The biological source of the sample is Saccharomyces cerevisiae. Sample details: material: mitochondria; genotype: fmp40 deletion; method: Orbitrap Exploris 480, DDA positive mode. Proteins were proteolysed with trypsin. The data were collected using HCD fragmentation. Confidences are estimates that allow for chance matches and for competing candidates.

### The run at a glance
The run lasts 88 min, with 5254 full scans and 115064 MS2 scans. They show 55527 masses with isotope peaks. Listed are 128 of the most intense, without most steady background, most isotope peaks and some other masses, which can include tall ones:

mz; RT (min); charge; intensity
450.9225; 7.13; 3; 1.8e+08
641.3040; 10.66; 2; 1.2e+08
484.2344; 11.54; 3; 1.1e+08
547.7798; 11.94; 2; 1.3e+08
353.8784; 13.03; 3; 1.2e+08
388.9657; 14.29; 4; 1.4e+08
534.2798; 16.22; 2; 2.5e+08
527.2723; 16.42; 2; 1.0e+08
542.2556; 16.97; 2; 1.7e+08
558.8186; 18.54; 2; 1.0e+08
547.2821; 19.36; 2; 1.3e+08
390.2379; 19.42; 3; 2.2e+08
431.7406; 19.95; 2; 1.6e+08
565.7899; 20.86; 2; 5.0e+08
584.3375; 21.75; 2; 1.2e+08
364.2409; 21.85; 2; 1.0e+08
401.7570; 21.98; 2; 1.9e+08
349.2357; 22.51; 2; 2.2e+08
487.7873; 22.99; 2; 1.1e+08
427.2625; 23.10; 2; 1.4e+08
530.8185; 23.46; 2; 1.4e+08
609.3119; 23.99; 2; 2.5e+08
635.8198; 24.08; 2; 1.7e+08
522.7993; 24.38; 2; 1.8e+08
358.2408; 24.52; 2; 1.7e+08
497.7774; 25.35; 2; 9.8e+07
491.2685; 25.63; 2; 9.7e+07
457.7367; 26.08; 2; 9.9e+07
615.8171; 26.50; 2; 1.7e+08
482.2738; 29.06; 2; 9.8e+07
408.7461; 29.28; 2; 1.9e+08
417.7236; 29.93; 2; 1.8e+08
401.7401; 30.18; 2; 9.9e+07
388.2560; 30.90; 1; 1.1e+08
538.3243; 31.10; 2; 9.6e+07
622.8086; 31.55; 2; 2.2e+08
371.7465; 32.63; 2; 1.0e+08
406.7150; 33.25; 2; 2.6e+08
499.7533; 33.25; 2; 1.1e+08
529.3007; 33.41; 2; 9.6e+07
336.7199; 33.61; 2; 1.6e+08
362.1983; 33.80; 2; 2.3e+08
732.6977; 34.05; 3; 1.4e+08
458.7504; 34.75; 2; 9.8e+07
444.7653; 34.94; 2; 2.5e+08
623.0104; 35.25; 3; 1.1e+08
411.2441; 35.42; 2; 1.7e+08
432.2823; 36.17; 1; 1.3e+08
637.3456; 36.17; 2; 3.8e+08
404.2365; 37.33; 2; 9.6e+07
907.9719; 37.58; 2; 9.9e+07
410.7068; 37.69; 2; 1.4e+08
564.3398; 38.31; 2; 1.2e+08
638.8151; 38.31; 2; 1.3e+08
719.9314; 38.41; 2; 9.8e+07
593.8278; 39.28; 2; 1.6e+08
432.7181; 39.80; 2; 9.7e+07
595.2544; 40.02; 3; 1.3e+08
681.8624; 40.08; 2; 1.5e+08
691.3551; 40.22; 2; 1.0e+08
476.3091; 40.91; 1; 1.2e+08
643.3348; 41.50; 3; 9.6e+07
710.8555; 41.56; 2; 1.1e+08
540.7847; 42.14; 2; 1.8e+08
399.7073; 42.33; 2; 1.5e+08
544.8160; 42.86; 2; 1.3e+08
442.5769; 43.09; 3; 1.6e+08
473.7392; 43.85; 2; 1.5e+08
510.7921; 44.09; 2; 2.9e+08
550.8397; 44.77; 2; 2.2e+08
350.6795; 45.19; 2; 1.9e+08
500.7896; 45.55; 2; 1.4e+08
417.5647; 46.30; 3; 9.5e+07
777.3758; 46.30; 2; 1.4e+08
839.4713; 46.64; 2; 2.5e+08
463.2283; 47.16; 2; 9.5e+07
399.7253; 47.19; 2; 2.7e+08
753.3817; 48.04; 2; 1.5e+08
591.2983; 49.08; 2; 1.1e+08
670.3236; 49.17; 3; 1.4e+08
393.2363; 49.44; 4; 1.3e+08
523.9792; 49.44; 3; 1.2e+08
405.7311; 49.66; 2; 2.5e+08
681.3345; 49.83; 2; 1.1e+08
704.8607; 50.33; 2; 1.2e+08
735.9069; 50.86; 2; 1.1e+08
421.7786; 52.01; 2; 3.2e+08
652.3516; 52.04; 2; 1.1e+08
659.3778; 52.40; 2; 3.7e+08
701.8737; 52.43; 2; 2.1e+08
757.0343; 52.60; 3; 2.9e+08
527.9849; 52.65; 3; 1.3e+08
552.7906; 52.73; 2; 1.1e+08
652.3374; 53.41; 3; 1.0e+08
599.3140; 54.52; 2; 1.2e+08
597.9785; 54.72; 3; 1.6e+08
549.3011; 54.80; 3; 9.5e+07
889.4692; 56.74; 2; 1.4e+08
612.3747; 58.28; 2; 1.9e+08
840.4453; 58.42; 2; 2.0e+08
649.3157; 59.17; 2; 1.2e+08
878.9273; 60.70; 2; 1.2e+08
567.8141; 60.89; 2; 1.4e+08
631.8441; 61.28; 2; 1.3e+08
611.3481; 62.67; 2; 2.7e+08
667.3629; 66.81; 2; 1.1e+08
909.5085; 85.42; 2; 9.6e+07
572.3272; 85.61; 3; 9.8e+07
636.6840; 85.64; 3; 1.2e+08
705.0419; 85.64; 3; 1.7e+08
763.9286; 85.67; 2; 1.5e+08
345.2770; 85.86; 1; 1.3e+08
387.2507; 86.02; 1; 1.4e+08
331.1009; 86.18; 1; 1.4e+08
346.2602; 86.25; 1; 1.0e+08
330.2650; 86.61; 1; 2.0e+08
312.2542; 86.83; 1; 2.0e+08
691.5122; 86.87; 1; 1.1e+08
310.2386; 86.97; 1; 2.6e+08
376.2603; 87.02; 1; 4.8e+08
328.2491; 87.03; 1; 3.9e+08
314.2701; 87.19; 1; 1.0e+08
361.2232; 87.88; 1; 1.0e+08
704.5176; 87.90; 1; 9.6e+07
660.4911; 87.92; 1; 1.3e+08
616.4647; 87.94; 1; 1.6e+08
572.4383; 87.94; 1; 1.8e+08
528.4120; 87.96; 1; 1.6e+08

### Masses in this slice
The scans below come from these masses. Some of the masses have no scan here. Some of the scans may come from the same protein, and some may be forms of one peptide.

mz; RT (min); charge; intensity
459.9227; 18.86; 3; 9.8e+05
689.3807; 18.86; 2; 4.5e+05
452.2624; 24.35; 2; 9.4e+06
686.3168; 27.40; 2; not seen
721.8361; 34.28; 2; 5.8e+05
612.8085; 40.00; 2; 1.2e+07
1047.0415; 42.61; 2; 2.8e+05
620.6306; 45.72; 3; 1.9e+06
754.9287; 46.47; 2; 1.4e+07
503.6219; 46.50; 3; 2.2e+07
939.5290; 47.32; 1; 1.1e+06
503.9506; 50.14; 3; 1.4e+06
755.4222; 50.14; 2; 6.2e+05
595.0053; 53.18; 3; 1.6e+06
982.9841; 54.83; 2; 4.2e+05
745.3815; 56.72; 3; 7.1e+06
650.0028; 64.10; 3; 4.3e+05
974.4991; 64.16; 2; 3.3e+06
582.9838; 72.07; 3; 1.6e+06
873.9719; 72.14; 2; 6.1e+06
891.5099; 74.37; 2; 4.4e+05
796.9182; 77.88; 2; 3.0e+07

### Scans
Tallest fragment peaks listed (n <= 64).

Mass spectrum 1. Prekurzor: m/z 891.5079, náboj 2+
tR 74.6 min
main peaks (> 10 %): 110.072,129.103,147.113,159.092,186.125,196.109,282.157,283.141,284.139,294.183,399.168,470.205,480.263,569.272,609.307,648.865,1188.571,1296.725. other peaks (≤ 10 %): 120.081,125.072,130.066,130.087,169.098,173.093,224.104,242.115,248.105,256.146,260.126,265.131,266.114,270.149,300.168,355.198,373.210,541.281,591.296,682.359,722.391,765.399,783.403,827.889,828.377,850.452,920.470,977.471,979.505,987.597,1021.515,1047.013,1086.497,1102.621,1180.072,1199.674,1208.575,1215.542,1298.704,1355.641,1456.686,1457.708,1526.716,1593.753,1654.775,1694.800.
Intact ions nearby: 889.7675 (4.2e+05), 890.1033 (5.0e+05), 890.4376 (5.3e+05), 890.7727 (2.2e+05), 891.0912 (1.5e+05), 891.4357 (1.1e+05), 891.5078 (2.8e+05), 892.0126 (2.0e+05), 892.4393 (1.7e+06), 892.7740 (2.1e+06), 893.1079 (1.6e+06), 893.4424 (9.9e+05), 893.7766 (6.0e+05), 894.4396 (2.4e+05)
Matches:
  TASLLPPN(+0.98)SGILGQLTAK, probability 0.90
Assigned peaks: 147.113 -> y1 +K; 987.597 -> y10; 1102.621 -> y11 +N(+0.98); 1199.674 -> y12 +P; 1296.725 -> y13 +P; 648.865 -> y13++; 173.093 -> b2 +TA; 260.126 -> b3 +S; 373.210 -> b4 +L; 129.103 -> y1-H2O; 130.087 -> y1-NH3; 242.115 -> b3-H2O; 355.198 -> b4-H2O

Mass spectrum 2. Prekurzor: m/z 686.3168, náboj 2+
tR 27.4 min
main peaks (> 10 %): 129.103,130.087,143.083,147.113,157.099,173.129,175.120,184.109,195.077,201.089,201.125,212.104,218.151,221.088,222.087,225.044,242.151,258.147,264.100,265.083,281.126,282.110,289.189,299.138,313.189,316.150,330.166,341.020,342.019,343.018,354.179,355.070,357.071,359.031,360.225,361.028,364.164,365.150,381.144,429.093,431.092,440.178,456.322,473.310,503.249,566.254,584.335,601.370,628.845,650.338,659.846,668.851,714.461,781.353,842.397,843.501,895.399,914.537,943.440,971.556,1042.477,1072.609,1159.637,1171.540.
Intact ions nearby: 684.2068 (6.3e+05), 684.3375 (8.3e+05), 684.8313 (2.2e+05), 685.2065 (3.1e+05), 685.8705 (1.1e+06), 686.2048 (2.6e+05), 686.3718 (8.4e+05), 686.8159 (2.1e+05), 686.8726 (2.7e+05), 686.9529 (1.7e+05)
Matches: unassigned

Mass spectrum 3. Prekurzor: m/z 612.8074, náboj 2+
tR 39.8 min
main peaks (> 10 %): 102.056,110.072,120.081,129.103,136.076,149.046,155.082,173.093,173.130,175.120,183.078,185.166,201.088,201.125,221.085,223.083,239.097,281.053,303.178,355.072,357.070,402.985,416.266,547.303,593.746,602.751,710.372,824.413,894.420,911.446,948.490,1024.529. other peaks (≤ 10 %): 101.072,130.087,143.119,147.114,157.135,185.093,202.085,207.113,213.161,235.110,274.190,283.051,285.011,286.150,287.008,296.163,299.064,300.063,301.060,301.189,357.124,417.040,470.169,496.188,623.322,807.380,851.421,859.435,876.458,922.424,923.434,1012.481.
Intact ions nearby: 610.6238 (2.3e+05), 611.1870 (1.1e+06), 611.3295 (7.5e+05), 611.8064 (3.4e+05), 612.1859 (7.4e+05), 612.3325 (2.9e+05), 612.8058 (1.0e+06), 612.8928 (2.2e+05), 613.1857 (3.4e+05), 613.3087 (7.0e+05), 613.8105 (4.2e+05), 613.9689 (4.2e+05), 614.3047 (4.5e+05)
Matches:
  EALSNYMIQR, probability 0.99
Assigned peaks: 175.120 -> y1 +R; 303.178 -> y2 +Q; 416.266 -> y3 +I; 547.303 -> y4 +M; 710.372 -> y5 +Y; 824.413 -> y6 +N; 911.446 -> y7 +S; 1024.529 -> y8 +L; 201.088 -> b2 +EA; 922.424 -> b8; 286.150 -> y2-NH3; 807.380 -> y6-NH3; 894.420 -> y7-NH3; 183.078 -> b2-H2O; 296.163 -> b3-H2O; 102.056 -> a1; 173.093 -> a2; 173.130 -> internal LS-CO; 201.125 -> internal LS; 202.085 -> internal SN; 496.188 -> internal SNYM; 101.072 -> imm Q; 136.076 -> imm Y

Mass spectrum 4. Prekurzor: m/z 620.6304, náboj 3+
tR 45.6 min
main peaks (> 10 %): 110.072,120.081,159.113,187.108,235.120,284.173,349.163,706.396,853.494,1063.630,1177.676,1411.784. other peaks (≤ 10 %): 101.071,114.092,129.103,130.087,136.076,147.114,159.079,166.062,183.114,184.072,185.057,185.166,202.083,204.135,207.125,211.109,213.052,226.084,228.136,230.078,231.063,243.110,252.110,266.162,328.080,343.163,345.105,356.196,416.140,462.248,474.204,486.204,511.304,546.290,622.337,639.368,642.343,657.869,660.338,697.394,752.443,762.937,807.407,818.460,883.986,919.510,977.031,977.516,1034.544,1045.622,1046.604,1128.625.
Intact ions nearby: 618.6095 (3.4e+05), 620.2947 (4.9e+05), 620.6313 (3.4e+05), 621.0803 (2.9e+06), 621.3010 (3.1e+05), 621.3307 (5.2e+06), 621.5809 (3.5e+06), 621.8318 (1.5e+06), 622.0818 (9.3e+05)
Matches:
  ENLM(+15.99)YQASVFNQDVGK at M+1, probability 0.90
Assigned peaks: 147.114 -> y1 +K; 204.135 -> y2 +G; 546.290 -> y5 +QDV; 660.338 -> y6 +N; 807.407 -> y7 +F; 129.103 -> y1-H2O; 130.087 -> y1-NH3; 187.108 -> y2-NH3; 226.084 -> b2-H2O; 486.204 -> b4-H2O; 101.071 -> imm Q; 120.081 -> imm F; 136.076 -> imm Y

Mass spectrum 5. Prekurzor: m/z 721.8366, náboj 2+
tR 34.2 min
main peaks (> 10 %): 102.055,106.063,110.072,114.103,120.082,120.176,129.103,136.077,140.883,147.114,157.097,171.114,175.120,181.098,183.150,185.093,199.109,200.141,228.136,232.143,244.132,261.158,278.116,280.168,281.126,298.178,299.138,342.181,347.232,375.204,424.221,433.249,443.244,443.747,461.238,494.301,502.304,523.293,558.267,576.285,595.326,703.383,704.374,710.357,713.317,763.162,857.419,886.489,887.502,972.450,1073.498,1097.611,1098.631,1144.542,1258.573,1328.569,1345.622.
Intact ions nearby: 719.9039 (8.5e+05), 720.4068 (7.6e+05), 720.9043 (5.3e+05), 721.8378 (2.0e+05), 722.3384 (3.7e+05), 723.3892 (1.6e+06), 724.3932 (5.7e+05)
Matches:
  PSNATDFDSVYAR, probability 0.99
Assigned peaks: 175.120 -> y1 +R; 595.326 -> y5; 710.357 -> y6 +D; 857.419 -> y7 +F; 972.450 -> y8 +D; 1073.498 -> y9 +T; 1144.542 -> y10 +A; 1258.573 -> y11 +N; 1345.622 -> y12 +S; 185.093 -> b2 +PS; 299.138 -> b3 +N; 1328.569 -> y12-NH3; 281.126 -> b3-H2O; 157.097 -> a2; 713.317 -> parent-NH3++; 120.082 -> imm F; 136.077 -> imm Y

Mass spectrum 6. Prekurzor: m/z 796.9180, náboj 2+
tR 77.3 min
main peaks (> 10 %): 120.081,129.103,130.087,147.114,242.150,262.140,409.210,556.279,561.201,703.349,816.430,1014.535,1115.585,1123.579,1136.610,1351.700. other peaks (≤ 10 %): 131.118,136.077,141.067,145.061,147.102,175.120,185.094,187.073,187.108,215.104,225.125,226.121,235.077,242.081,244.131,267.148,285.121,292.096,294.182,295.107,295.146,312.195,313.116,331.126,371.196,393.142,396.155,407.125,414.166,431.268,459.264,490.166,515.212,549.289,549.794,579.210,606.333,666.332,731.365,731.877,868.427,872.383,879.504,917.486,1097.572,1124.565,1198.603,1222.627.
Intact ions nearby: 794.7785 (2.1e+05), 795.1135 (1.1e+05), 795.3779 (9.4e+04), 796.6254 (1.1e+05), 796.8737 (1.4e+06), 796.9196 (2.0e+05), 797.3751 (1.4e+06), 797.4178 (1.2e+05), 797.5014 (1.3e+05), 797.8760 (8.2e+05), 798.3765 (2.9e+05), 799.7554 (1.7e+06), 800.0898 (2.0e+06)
Matches:
  LQEVDEFKENLTK, probability 0.80
  something else, probability 0.20
Assigned peaks: 147.114 -> y1 +K; 879.504 -> y7; 1123.579 -> y9 +DE; 1222.627 -> y10 +V; 1351.700 -> y11 +E; 242.150 -> b2 +LQ; 371.196 -> b3 +E; 129.103 -> y1-H2O; 130.087 -> y1-NH3; 731.365 -> y12-H2O++; 731.877 -> y12-NH3++; 225.125 -> b2-NH3; 120.081 -> imm F

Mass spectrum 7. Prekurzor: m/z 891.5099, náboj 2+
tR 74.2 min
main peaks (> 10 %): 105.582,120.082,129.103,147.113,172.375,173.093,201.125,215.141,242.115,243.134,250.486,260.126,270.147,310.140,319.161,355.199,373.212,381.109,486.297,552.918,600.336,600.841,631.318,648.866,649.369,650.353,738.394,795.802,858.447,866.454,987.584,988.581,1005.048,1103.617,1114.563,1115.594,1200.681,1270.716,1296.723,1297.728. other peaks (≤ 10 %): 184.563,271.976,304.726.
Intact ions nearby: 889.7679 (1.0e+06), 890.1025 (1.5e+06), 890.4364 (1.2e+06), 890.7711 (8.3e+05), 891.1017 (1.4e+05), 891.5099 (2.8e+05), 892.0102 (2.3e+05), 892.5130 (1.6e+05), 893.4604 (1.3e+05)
Same precursor as scan 1 and at about the same time. The peaks in common include scan 1's b2, b3, b4, y1, y10, y13 and y13++.
Matches:
  TASLLPPN(+0.98)SGILGQLTAK, probability 0.85
  something else, probability 0.15
Assigned peaks: 147.113 -> y1 +K; 987.584 -> y10; 600.336 -> y12++ +PN(+0.98); 1296.723 -> y13 +P; 648.866 -> y13++; 173.093 -> b2 +TA; 260.126 -> b3 +S; 373.212 -> b4 +L; 486.297 -> b5 +L; 129.103 -> y1-H2O; 201.125 -> y2-NH3; 242.115 -> b3-H2O; 355.199 -> b4-H2O; 310.140 -> internal PPN(+0.98); 600.841 -> y12++ 13C; 988.581 -> y10 13C

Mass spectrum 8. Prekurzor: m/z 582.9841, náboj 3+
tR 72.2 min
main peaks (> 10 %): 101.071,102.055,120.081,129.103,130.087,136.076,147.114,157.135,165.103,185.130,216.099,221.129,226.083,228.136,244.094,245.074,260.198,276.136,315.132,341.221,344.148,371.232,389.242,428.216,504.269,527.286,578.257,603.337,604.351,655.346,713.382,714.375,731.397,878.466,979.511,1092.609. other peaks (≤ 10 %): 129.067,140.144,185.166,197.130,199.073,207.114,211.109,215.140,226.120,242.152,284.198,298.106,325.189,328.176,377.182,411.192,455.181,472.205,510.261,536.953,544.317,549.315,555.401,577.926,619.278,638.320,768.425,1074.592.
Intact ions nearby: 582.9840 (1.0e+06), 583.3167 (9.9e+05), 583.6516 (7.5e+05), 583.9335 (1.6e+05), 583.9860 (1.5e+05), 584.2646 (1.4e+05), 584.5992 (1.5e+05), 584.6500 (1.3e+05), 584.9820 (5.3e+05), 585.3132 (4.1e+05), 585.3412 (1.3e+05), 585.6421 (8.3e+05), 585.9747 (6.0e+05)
Matches:
  NEALVQLTFQVDEIK, probability 0.99
Assigned peaks: 147.114 -> y1 +K; 260.198 -> y2 +I; 389.242 -> y3 +E; 504.269 -> y4 +D; 603.337 -> y5 +V; 731.397 -> y6 +Q; 878.466 -> y7 +F; 979.511 -> y8 +T; 1092.609 -> y9 +L; 244.094 -> b2 +NE; 315.132 -> b3 +A; 428.216 -> b4 +L; 527.286 -> b5 +V; 655.346 -> b6 +Q; 768.425 -> b7 +L; 129.103 -> y1-H2O; 130.087 -> y1-NH3; 371.232 -> y3-H2O; 713.382 -> y6-H2O; 714.375 -> y6-NH3; 1074.592 -> y9-H2O; 226.083 -> b2-H2O; 298.106 -> b3-NH3; 411.192 -> b4-NH3; 510.261 -> b5-NH3; 638.320 -> b6-NH3; 216.099 -> a2; 157.135 -> internal AL-CO; 185.130 -> internal AL; 197.130 -> internal LT-H2O; 215.140 -> internal LT; 228.136 -> internal VQ; 242.152 -> internal QL; 276.136 -> internal FQ; 284.198 -> internal ALV; 341.221 -> internal LVQ; 344.148 -> internal VDE; 377.182 -> internal TFQ; 472.205 -> internal QVDE; 101.071 -> imm Q; 102.055 -> imm E; 120.081 -> imm F

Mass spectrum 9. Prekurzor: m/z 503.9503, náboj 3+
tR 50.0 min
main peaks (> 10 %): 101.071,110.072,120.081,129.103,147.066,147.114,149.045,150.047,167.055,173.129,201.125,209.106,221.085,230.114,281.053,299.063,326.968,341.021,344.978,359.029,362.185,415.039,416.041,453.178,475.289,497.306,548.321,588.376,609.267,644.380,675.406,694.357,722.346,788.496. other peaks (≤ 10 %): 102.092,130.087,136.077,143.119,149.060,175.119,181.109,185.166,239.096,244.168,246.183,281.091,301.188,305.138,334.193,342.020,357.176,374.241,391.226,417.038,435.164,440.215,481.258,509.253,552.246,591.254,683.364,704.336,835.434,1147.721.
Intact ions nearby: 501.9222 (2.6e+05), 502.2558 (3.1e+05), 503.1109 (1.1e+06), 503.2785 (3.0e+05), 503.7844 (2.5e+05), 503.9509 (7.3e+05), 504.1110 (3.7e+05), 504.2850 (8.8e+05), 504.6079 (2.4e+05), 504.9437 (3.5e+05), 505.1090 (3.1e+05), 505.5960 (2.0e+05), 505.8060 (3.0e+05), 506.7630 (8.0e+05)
Matches:
  HAN(+0.98)EVGLLSITQVK, probability 0.98
Assigned peaks: 147.114 -> y1 +K; 246.183 -> y2 +V; 374.241 -> y3 +Q; 475.289 -> y4 +T; 588.376 -> y5 +I; 675.406 -> y6 +S; 788.496 -> y7 +L; 209.106 -> b2 +HA; 453.178 -> b4 +N(+0.98)E; 552.246 -> b5 +V; 609.267 -> b6 +G; 305.138 -> b6++; 722.346 -> b7 +L; 835.434 -> b8 +L; 129.103 -> y1-H2O; 130.087 -> y1-NH3; 435.164 -> b4-H2O; 591.254 -> b6-H2O; 704.336 -> b7-H2O; 181.109 -> a2; 694.357 -> a7; 101.071 -> imm Q; 110.072 -> imm H

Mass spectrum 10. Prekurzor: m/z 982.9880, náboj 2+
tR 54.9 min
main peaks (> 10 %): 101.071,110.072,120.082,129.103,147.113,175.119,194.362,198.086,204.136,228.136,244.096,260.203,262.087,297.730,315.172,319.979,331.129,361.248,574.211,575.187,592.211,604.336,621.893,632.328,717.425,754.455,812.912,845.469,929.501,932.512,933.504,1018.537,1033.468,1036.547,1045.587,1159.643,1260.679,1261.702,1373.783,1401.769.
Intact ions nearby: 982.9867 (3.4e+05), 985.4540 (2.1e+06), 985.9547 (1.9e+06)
Matches:
  SN(+0.98)QNM(+15.99)LTNLSQLNETLK, probability 0.95
Assigned peaks: 147.113 -> y1 +K; 260.203 -> y2 +L; 361.248 -> y3 +T; 604.336 -> y5 +NE; 717.425 -> y6 +L; 845.469 -> y7 +Q; 932.512 -> y8 +S; 1045.587 -> y9 +L; 1159.643 -> y10 +N; 1260.679 -> y11 +T; 1373.783 -> y12 +L; 331.129 -> b3 +SN(+0.98)Q; 592.211 -> b5 +NM(+15.99); 1033.468 -> b9; 129.103 -> y1-H2O; 575.187 -> b5-NH3; 228.136 -> internal NL; 244.096 -> internal N(+0.98)Q; 262.087 -> internal NM(+15.99); 315.172 -> internal NLS; 101.071 -> imm Q

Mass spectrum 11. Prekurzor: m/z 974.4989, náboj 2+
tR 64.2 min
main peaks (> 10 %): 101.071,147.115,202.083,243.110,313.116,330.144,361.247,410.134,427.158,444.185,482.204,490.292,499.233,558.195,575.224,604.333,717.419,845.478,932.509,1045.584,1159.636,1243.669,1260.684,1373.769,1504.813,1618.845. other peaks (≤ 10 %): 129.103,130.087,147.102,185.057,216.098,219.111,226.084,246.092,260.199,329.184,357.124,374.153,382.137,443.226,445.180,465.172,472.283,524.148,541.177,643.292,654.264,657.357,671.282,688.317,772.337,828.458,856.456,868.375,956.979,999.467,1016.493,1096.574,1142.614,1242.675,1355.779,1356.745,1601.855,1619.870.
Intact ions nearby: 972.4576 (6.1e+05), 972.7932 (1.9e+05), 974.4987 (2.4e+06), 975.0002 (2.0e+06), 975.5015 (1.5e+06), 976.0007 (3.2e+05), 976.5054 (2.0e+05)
Relative to scan 10, the neutral mass is about 16.98 Da lighter. Recurring here: scan 10's y5, y6, y7, y8, y9, y10, y11 and y12. Shifted by that mass: that scan's b5 to 575.224, b9 to 1016.493.
Matches:
  SNQNMLTNLSQLNETLK, probability 0.99
Assigned peaks: 147.115 -> y1 +K; 260.199 -> y2 +L; 361.247 -> y3 +T; 490.292 -> y4 +E; 604.333 -> y5 +N; 717.419 -> y6 +L; 845.478 -> y7 +Q; 932.509 -> y8 +S; 1045.584 -> y9 +L; 1159.636 -> y10 +N; 1260.684 -> y11 +T; 1373.769 -> y12 +L; 1504.813 -> y13 +M; 1618.845 -> y14 +N; 202.083 -> b2 +SN; 330.144 -> b3 +Q; 444.185 -> b4 +N; 575.224 -> b5 +M; 688.317 -> b6 +L; 1016.493 -> b9 +TNL; 129.103 -> y1-H2O; 130.087 -> y1-NH3; 472.283 -> y4-H2O; 828.458 -> y7-NH3; 1142.614 -> y10-NH3; 1242.675 -> y11-H2O; 1243.669 -> y11-NH3; 1356.745 -> y12-NH3; 185.057 -> b2-NH3; 313.116 -> b3-NH3; 427.158 -> b4-NH3; 558.195 -> b5-NH3; 671.282 -> b6-NH3; 772.337 -> b7-NH3; 999.467 -> b9-NH3; 216.098 -> internal TN; 243.110 -> internal NQ; 246.092 -> internal NM; 329.184 -> internal LTN; 374.153 -> internal QNM; 443.226 -> internal NLSQ; 101.071 -> imm Q

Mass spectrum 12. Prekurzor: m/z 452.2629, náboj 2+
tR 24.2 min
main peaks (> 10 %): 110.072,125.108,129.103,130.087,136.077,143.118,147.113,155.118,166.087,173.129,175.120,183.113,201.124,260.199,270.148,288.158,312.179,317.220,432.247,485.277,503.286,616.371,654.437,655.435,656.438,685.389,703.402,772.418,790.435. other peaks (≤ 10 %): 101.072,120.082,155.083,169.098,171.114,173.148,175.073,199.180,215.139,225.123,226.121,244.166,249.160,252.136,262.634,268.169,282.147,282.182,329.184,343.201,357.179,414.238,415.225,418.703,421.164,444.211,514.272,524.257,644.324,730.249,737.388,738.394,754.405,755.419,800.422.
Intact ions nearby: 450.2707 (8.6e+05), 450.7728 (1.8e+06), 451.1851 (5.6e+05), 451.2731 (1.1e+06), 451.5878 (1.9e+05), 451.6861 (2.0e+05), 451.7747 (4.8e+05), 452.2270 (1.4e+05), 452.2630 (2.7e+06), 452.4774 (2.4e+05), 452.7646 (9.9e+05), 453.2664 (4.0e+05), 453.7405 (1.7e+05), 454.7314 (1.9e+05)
Matches:
  LSSLAN(+0.98)GLK, probability 0.99
Assigned peaks: 147.113 -> y1 +K; 260.199 -> y2 +L; 317.220 -> y3 +G; 432.247 -> y4 +N(+0.98); 503.286 -> y5 +A; 616.371 -> y6 +L; 703.402 -> y7 +S; 790.435 -> y8 +S; 201.124 -> b2 +LS; 288.158 -> b3 +S; 644.324 -> b7; 129.103 -> y1-H2O; 130.087 -> y1-NH3; 414.238 -> y4-H2O; 415.225 -> y4-NH3; 685.389 -> y7-H2O; 343.201 -> y7-H2O++; 772.418 -> y8-H2O; 183.113 -> b2-H2O; 270.148 -> b3-H2O; 173.129 -> a2; 143.118 -> internal GL-CO; 171.114 -> internal GL; 175.073 -> internal SS; 357.179 -> internal LAN(+0.98)G

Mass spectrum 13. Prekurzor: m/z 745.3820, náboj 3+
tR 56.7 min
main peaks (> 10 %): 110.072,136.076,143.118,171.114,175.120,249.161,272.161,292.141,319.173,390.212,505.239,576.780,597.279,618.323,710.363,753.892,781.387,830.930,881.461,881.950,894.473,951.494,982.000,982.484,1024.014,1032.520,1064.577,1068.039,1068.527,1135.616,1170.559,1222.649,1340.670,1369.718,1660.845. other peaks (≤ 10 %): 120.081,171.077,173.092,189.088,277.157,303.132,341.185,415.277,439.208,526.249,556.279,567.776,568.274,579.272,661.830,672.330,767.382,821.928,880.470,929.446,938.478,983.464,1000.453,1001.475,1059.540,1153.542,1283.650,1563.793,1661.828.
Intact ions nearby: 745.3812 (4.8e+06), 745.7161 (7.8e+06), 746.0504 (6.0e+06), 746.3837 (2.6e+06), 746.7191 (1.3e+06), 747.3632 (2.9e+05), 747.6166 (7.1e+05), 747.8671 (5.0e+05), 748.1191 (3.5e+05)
Matches:
  VATSNTPGHFSALGLYIDAGSR, probability 0.99
Assigned peaks: 175.120 -> y1 +R; 319.173 -> y3 +GS; 390.212 -> y4 +A; 505.239 -> y5 +D; 618.323 -> y6 +I; 781.387 -> y7 +Y; 894.473 -> y8 +L; 951.494 -> y9 +G; 1064.577 -> y10 +L; 1135.616 -> y11 +A; 1222.649 -> y12 +S; 1369.718 -> y13 +F; 753.892 -> y14++ +H; 1563.793 -> y15 +G; 1660.845 -> y16 +P; 830.930 -> y16++; 881.461 -> y17++ +T; 938.478 -> y18++ +N; 982.000 -> y19++ +S; 1032.520 -> y20++ +T; 1068.039 -> y21++ +A; 171.114 -> b2 +VA; 272.161 -> b3 +T; 1170.559 -> b12; 1283.650 -> b13 +L; 1340.670 -> b14 +G; 821.928 -> y16-H2O++; 341.185 -> b4-H2O; 556.279 -> b6-H2O; 1153.542 -> b12-NH3; 576.780 -> b12-H2O++; 661.830 -> b14-H2O++; 143.118 -> a2; 171.077 -> internal TS-H2O; 173.092 -> internal AT; 189.088 -> internal TS; 249.161 -> internal LY-CO; 277.157 -> internal LY; 292.141 -> internal PGH; 303.132 -> internal TSN; 439.208 -> internal PGHF; 597.279 -> internal PGHFSA; 110.072 -> imm H; 120.081 -> imm F; 136.076 -> imm Y

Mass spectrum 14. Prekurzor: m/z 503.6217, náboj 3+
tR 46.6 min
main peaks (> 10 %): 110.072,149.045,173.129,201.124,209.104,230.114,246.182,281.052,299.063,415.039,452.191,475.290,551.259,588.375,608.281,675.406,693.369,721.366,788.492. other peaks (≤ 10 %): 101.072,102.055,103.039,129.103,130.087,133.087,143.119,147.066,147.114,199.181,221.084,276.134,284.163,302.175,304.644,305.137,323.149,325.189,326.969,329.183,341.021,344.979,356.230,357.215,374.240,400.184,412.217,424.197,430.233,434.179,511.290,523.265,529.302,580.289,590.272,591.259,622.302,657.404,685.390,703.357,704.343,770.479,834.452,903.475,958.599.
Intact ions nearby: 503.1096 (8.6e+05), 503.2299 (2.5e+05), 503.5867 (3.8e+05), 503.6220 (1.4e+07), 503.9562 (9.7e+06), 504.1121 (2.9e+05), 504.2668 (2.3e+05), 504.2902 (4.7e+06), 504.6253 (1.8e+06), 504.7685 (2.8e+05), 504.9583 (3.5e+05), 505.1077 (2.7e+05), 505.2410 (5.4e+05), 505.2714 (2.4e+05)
Compared with scan 9, the neutral mass is about 0.99 Da lighter. Recurring here: that scan's b2, y1, y2, y3, y4, y5, y6 and y7. Moved by the same mass, divided by the ion's charge: scan 9's b4 to 452.191, b5 to 551.259, b6 to 608.281, b6++ to 304.644, b7 to 721.366.
Matches:
  HANEVGLLSITQVK, probability 0.99
Assigned peaks: 147.114 -> y1 +K; 246.182 -> y2 +V; 374.240 -> y3 +Q; 475.290 -> y4 +T; 588.375 -> y5 +I; 675.406 -> y6 +S; 788.492 -> y7 +L; 958.599 -> y9 +GL; 209.104 -> b2 +HA; 323.149 -> b3 +N; 452.191 -> b4 +E; 551.259 -> b5 +V; 276.134 -> b5++; 608.281 -> b6 +G; 304.644 -> b6++; 721.366 -> b7 +L; 834.452 -> b8 +L; 129.103 -> y1-H2O; 130.087 -> y1-NH3; 356.230 -> y3-H2O; 357.215 -> y3-NH3; 770.479 -> y7-H2O; 305.137 -> b3-H2O; 434.179 -> b4-H2O; 590.272 -> b6-H2O; 591.259 -> b6-NH3; 703.357 -> b7-H2O; 704.343 -> b7-NH3; 903.475 -> b9-H2O; 424.197 -> a4; 523.265 -> a5; 580.289 -> a6; 693.369 -> a7; 173.129 -> internal LS-CO; 201.124 -> internal LS; 230.114 -> internal TQ; 329.183 -> internal TQV; 400.184 -> internal NEVG; 430.233 -> internal SITQ; 101.072 -> imm Q; 102.055 -> imm E; 110.072 -> imm H

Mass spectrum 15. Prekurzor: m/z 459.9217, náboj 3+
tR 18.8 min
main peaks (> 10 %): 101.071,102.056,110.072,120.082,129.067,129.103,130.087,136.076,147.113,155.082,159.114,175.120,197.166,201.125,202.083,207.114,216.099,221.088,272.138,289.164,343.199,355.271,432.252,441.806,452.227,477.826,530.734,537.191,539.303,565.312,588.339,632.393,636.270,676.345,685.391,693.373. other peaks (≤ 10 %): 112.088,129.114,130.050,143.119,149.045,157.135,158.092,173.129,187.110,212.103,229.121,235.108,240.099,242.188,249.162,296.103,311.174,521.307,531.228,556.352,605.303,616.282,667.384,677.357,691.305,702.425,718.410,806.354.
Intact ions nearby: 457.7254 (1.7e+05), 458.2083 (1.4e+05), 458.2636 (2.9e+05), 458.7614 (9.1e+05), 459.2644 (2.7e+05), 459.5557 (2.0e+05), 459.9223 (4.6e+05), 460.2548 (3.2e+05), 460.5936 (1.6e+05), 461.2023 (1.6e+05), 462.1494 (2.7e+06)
Matches:
  KILSNEQIYNR, probability 0.99
Assigned peaks: 175.120 -> y1 +R; 289.164 -> y2 +N; 452.227 -> y3 +Y; 565.312 -> y4 +I; 693.373 -> y5 +Q; 242.188 -> b2 +KI; 355.271 -> b3 +L; 556.352 -> b5 +SN; 685.391 -> b6 +E; 343.199 -> b6++; 158.092 -> y1-NH3; 272.138 -> y2-NH3; 676.345 -> y5-NH3; 667.384 -> b6-H2O; 173.129 -> internal LS-CO; 201.125 -> internal LS; 202.083 -> internal SN; 101.071 -> imm Q; 102.056 -> imm E; 112.088 -> imm R-NH3; 129.114 -> imm R; 136.076 -> imm Y

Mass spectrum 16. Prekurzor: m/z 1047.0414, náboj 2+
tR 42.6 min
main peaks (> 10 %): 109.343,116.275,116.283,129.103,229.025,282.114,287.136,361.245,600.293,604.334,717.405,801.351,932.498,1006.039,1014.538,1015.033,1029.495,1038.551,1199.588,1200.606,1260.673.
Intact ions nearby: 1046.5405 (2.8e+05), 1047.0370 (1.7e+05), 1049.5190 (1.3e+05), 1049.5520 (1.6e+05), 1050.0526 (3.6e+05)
Matches:
  KSNQNM(+15.99)LTNLSQLNETLK at M+1, probability 0.65
  KSN(+0.98)QNM(+15.99)LTNLSQLNETLK, probability 0.10
  KSNQN(+0.98)M(+15.99)LTNLSQLNETLK, probability 0.10
  something else, probability 0.15
The 1 Da shift has two readings: isotope or deamidation.
Assigned peaks for the first candidate: 361.245 -> y3 +TLK; 604.334 -> y5 +NE; 717.405 -> y6 +L; 932.498 -> y8 +SQ; 1260.673 -> y11 +TNL; 129.103 -> y1-H2O; 1029.495 -> b9-H2O; 1014.538 -> parent-CH4SO++; 1015.033 -> parent-CH4SO++ 13C

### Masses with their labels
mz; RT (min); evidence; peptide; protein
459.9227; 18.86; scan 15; KILSNEQIYNR; MIC60
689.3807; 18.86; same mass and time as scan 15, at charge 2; KILSNEQIYNR; MIC60
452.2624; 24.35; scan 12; LSSLAN(+0.98)GLK; MAS2
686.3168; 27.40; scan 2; unknown; -
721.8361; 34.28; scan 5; PSNATDFDSVYAR; MIC60
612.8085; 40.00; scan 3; EALSNYMIQR; MIC60
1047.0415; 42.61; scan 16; KSNQNM(+15.99)LTNLSQLNETLK at M+1 (uncertain); MIC60
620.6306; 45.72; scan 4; ENLM(+15.99)YQASVFNQDVGK at M+1; MAS2
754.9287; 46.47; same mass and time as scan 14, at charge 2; HANEVGLLSITQVK; MIC60
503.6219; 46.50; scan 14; HANEVGLLSITQVK; MIC60
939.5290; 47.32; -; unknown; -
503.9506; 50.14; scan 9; HAN(+0.98)EVGLLSITQVK; MIC60
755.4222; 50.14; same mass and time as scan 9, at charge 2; HAN(+0.98)EVGLLSITQVK; MIC60
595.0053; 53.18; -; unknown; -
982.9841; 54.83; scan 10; SN(+0.98)QNM(+15.99)LTNLSQLNETLK; MIC60
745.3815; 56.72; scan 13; VATSNTPGHFSALGLYIDAGSR; MAS2
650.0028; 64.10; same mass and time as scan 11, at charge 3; SNQNMLTNLSQLNETLK; MIC60
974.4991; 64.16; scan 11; SNQNMLTNLSQLNETLK; MIC60
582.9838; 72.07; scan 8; NEALVQLTFQVDEIK; MIC60
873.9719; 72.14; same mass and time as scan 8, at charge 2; NEALVQLTFQVDEIK; MIC60
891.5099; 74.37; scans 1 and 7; TASLLPPN(+0.98)SGILGQLTAK; MIC60
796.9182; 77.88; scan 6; LQEVDEFKENLTK (uncertain); MIC60, if the peptide is right

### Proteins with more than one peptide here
- Scans 1, 3, 5, 7, 8, 9, 10, 11, 14, 15 and 16: 8 peptides of MICOS complex subunit MIC60 (MIC60, P36112). These scans cover residues 177-204, 265-278, 323-337, 423-433, 443-460 and 473-485 of its 540 residues. Scan 6 may belong here too.
- Scans 4, 12 and 13: 3 peptides of Mitochondrial-processing peptidase subunit alpha (MAS2, P11914). These scans cover residues 21-51 and 98-113 of its 482 residues.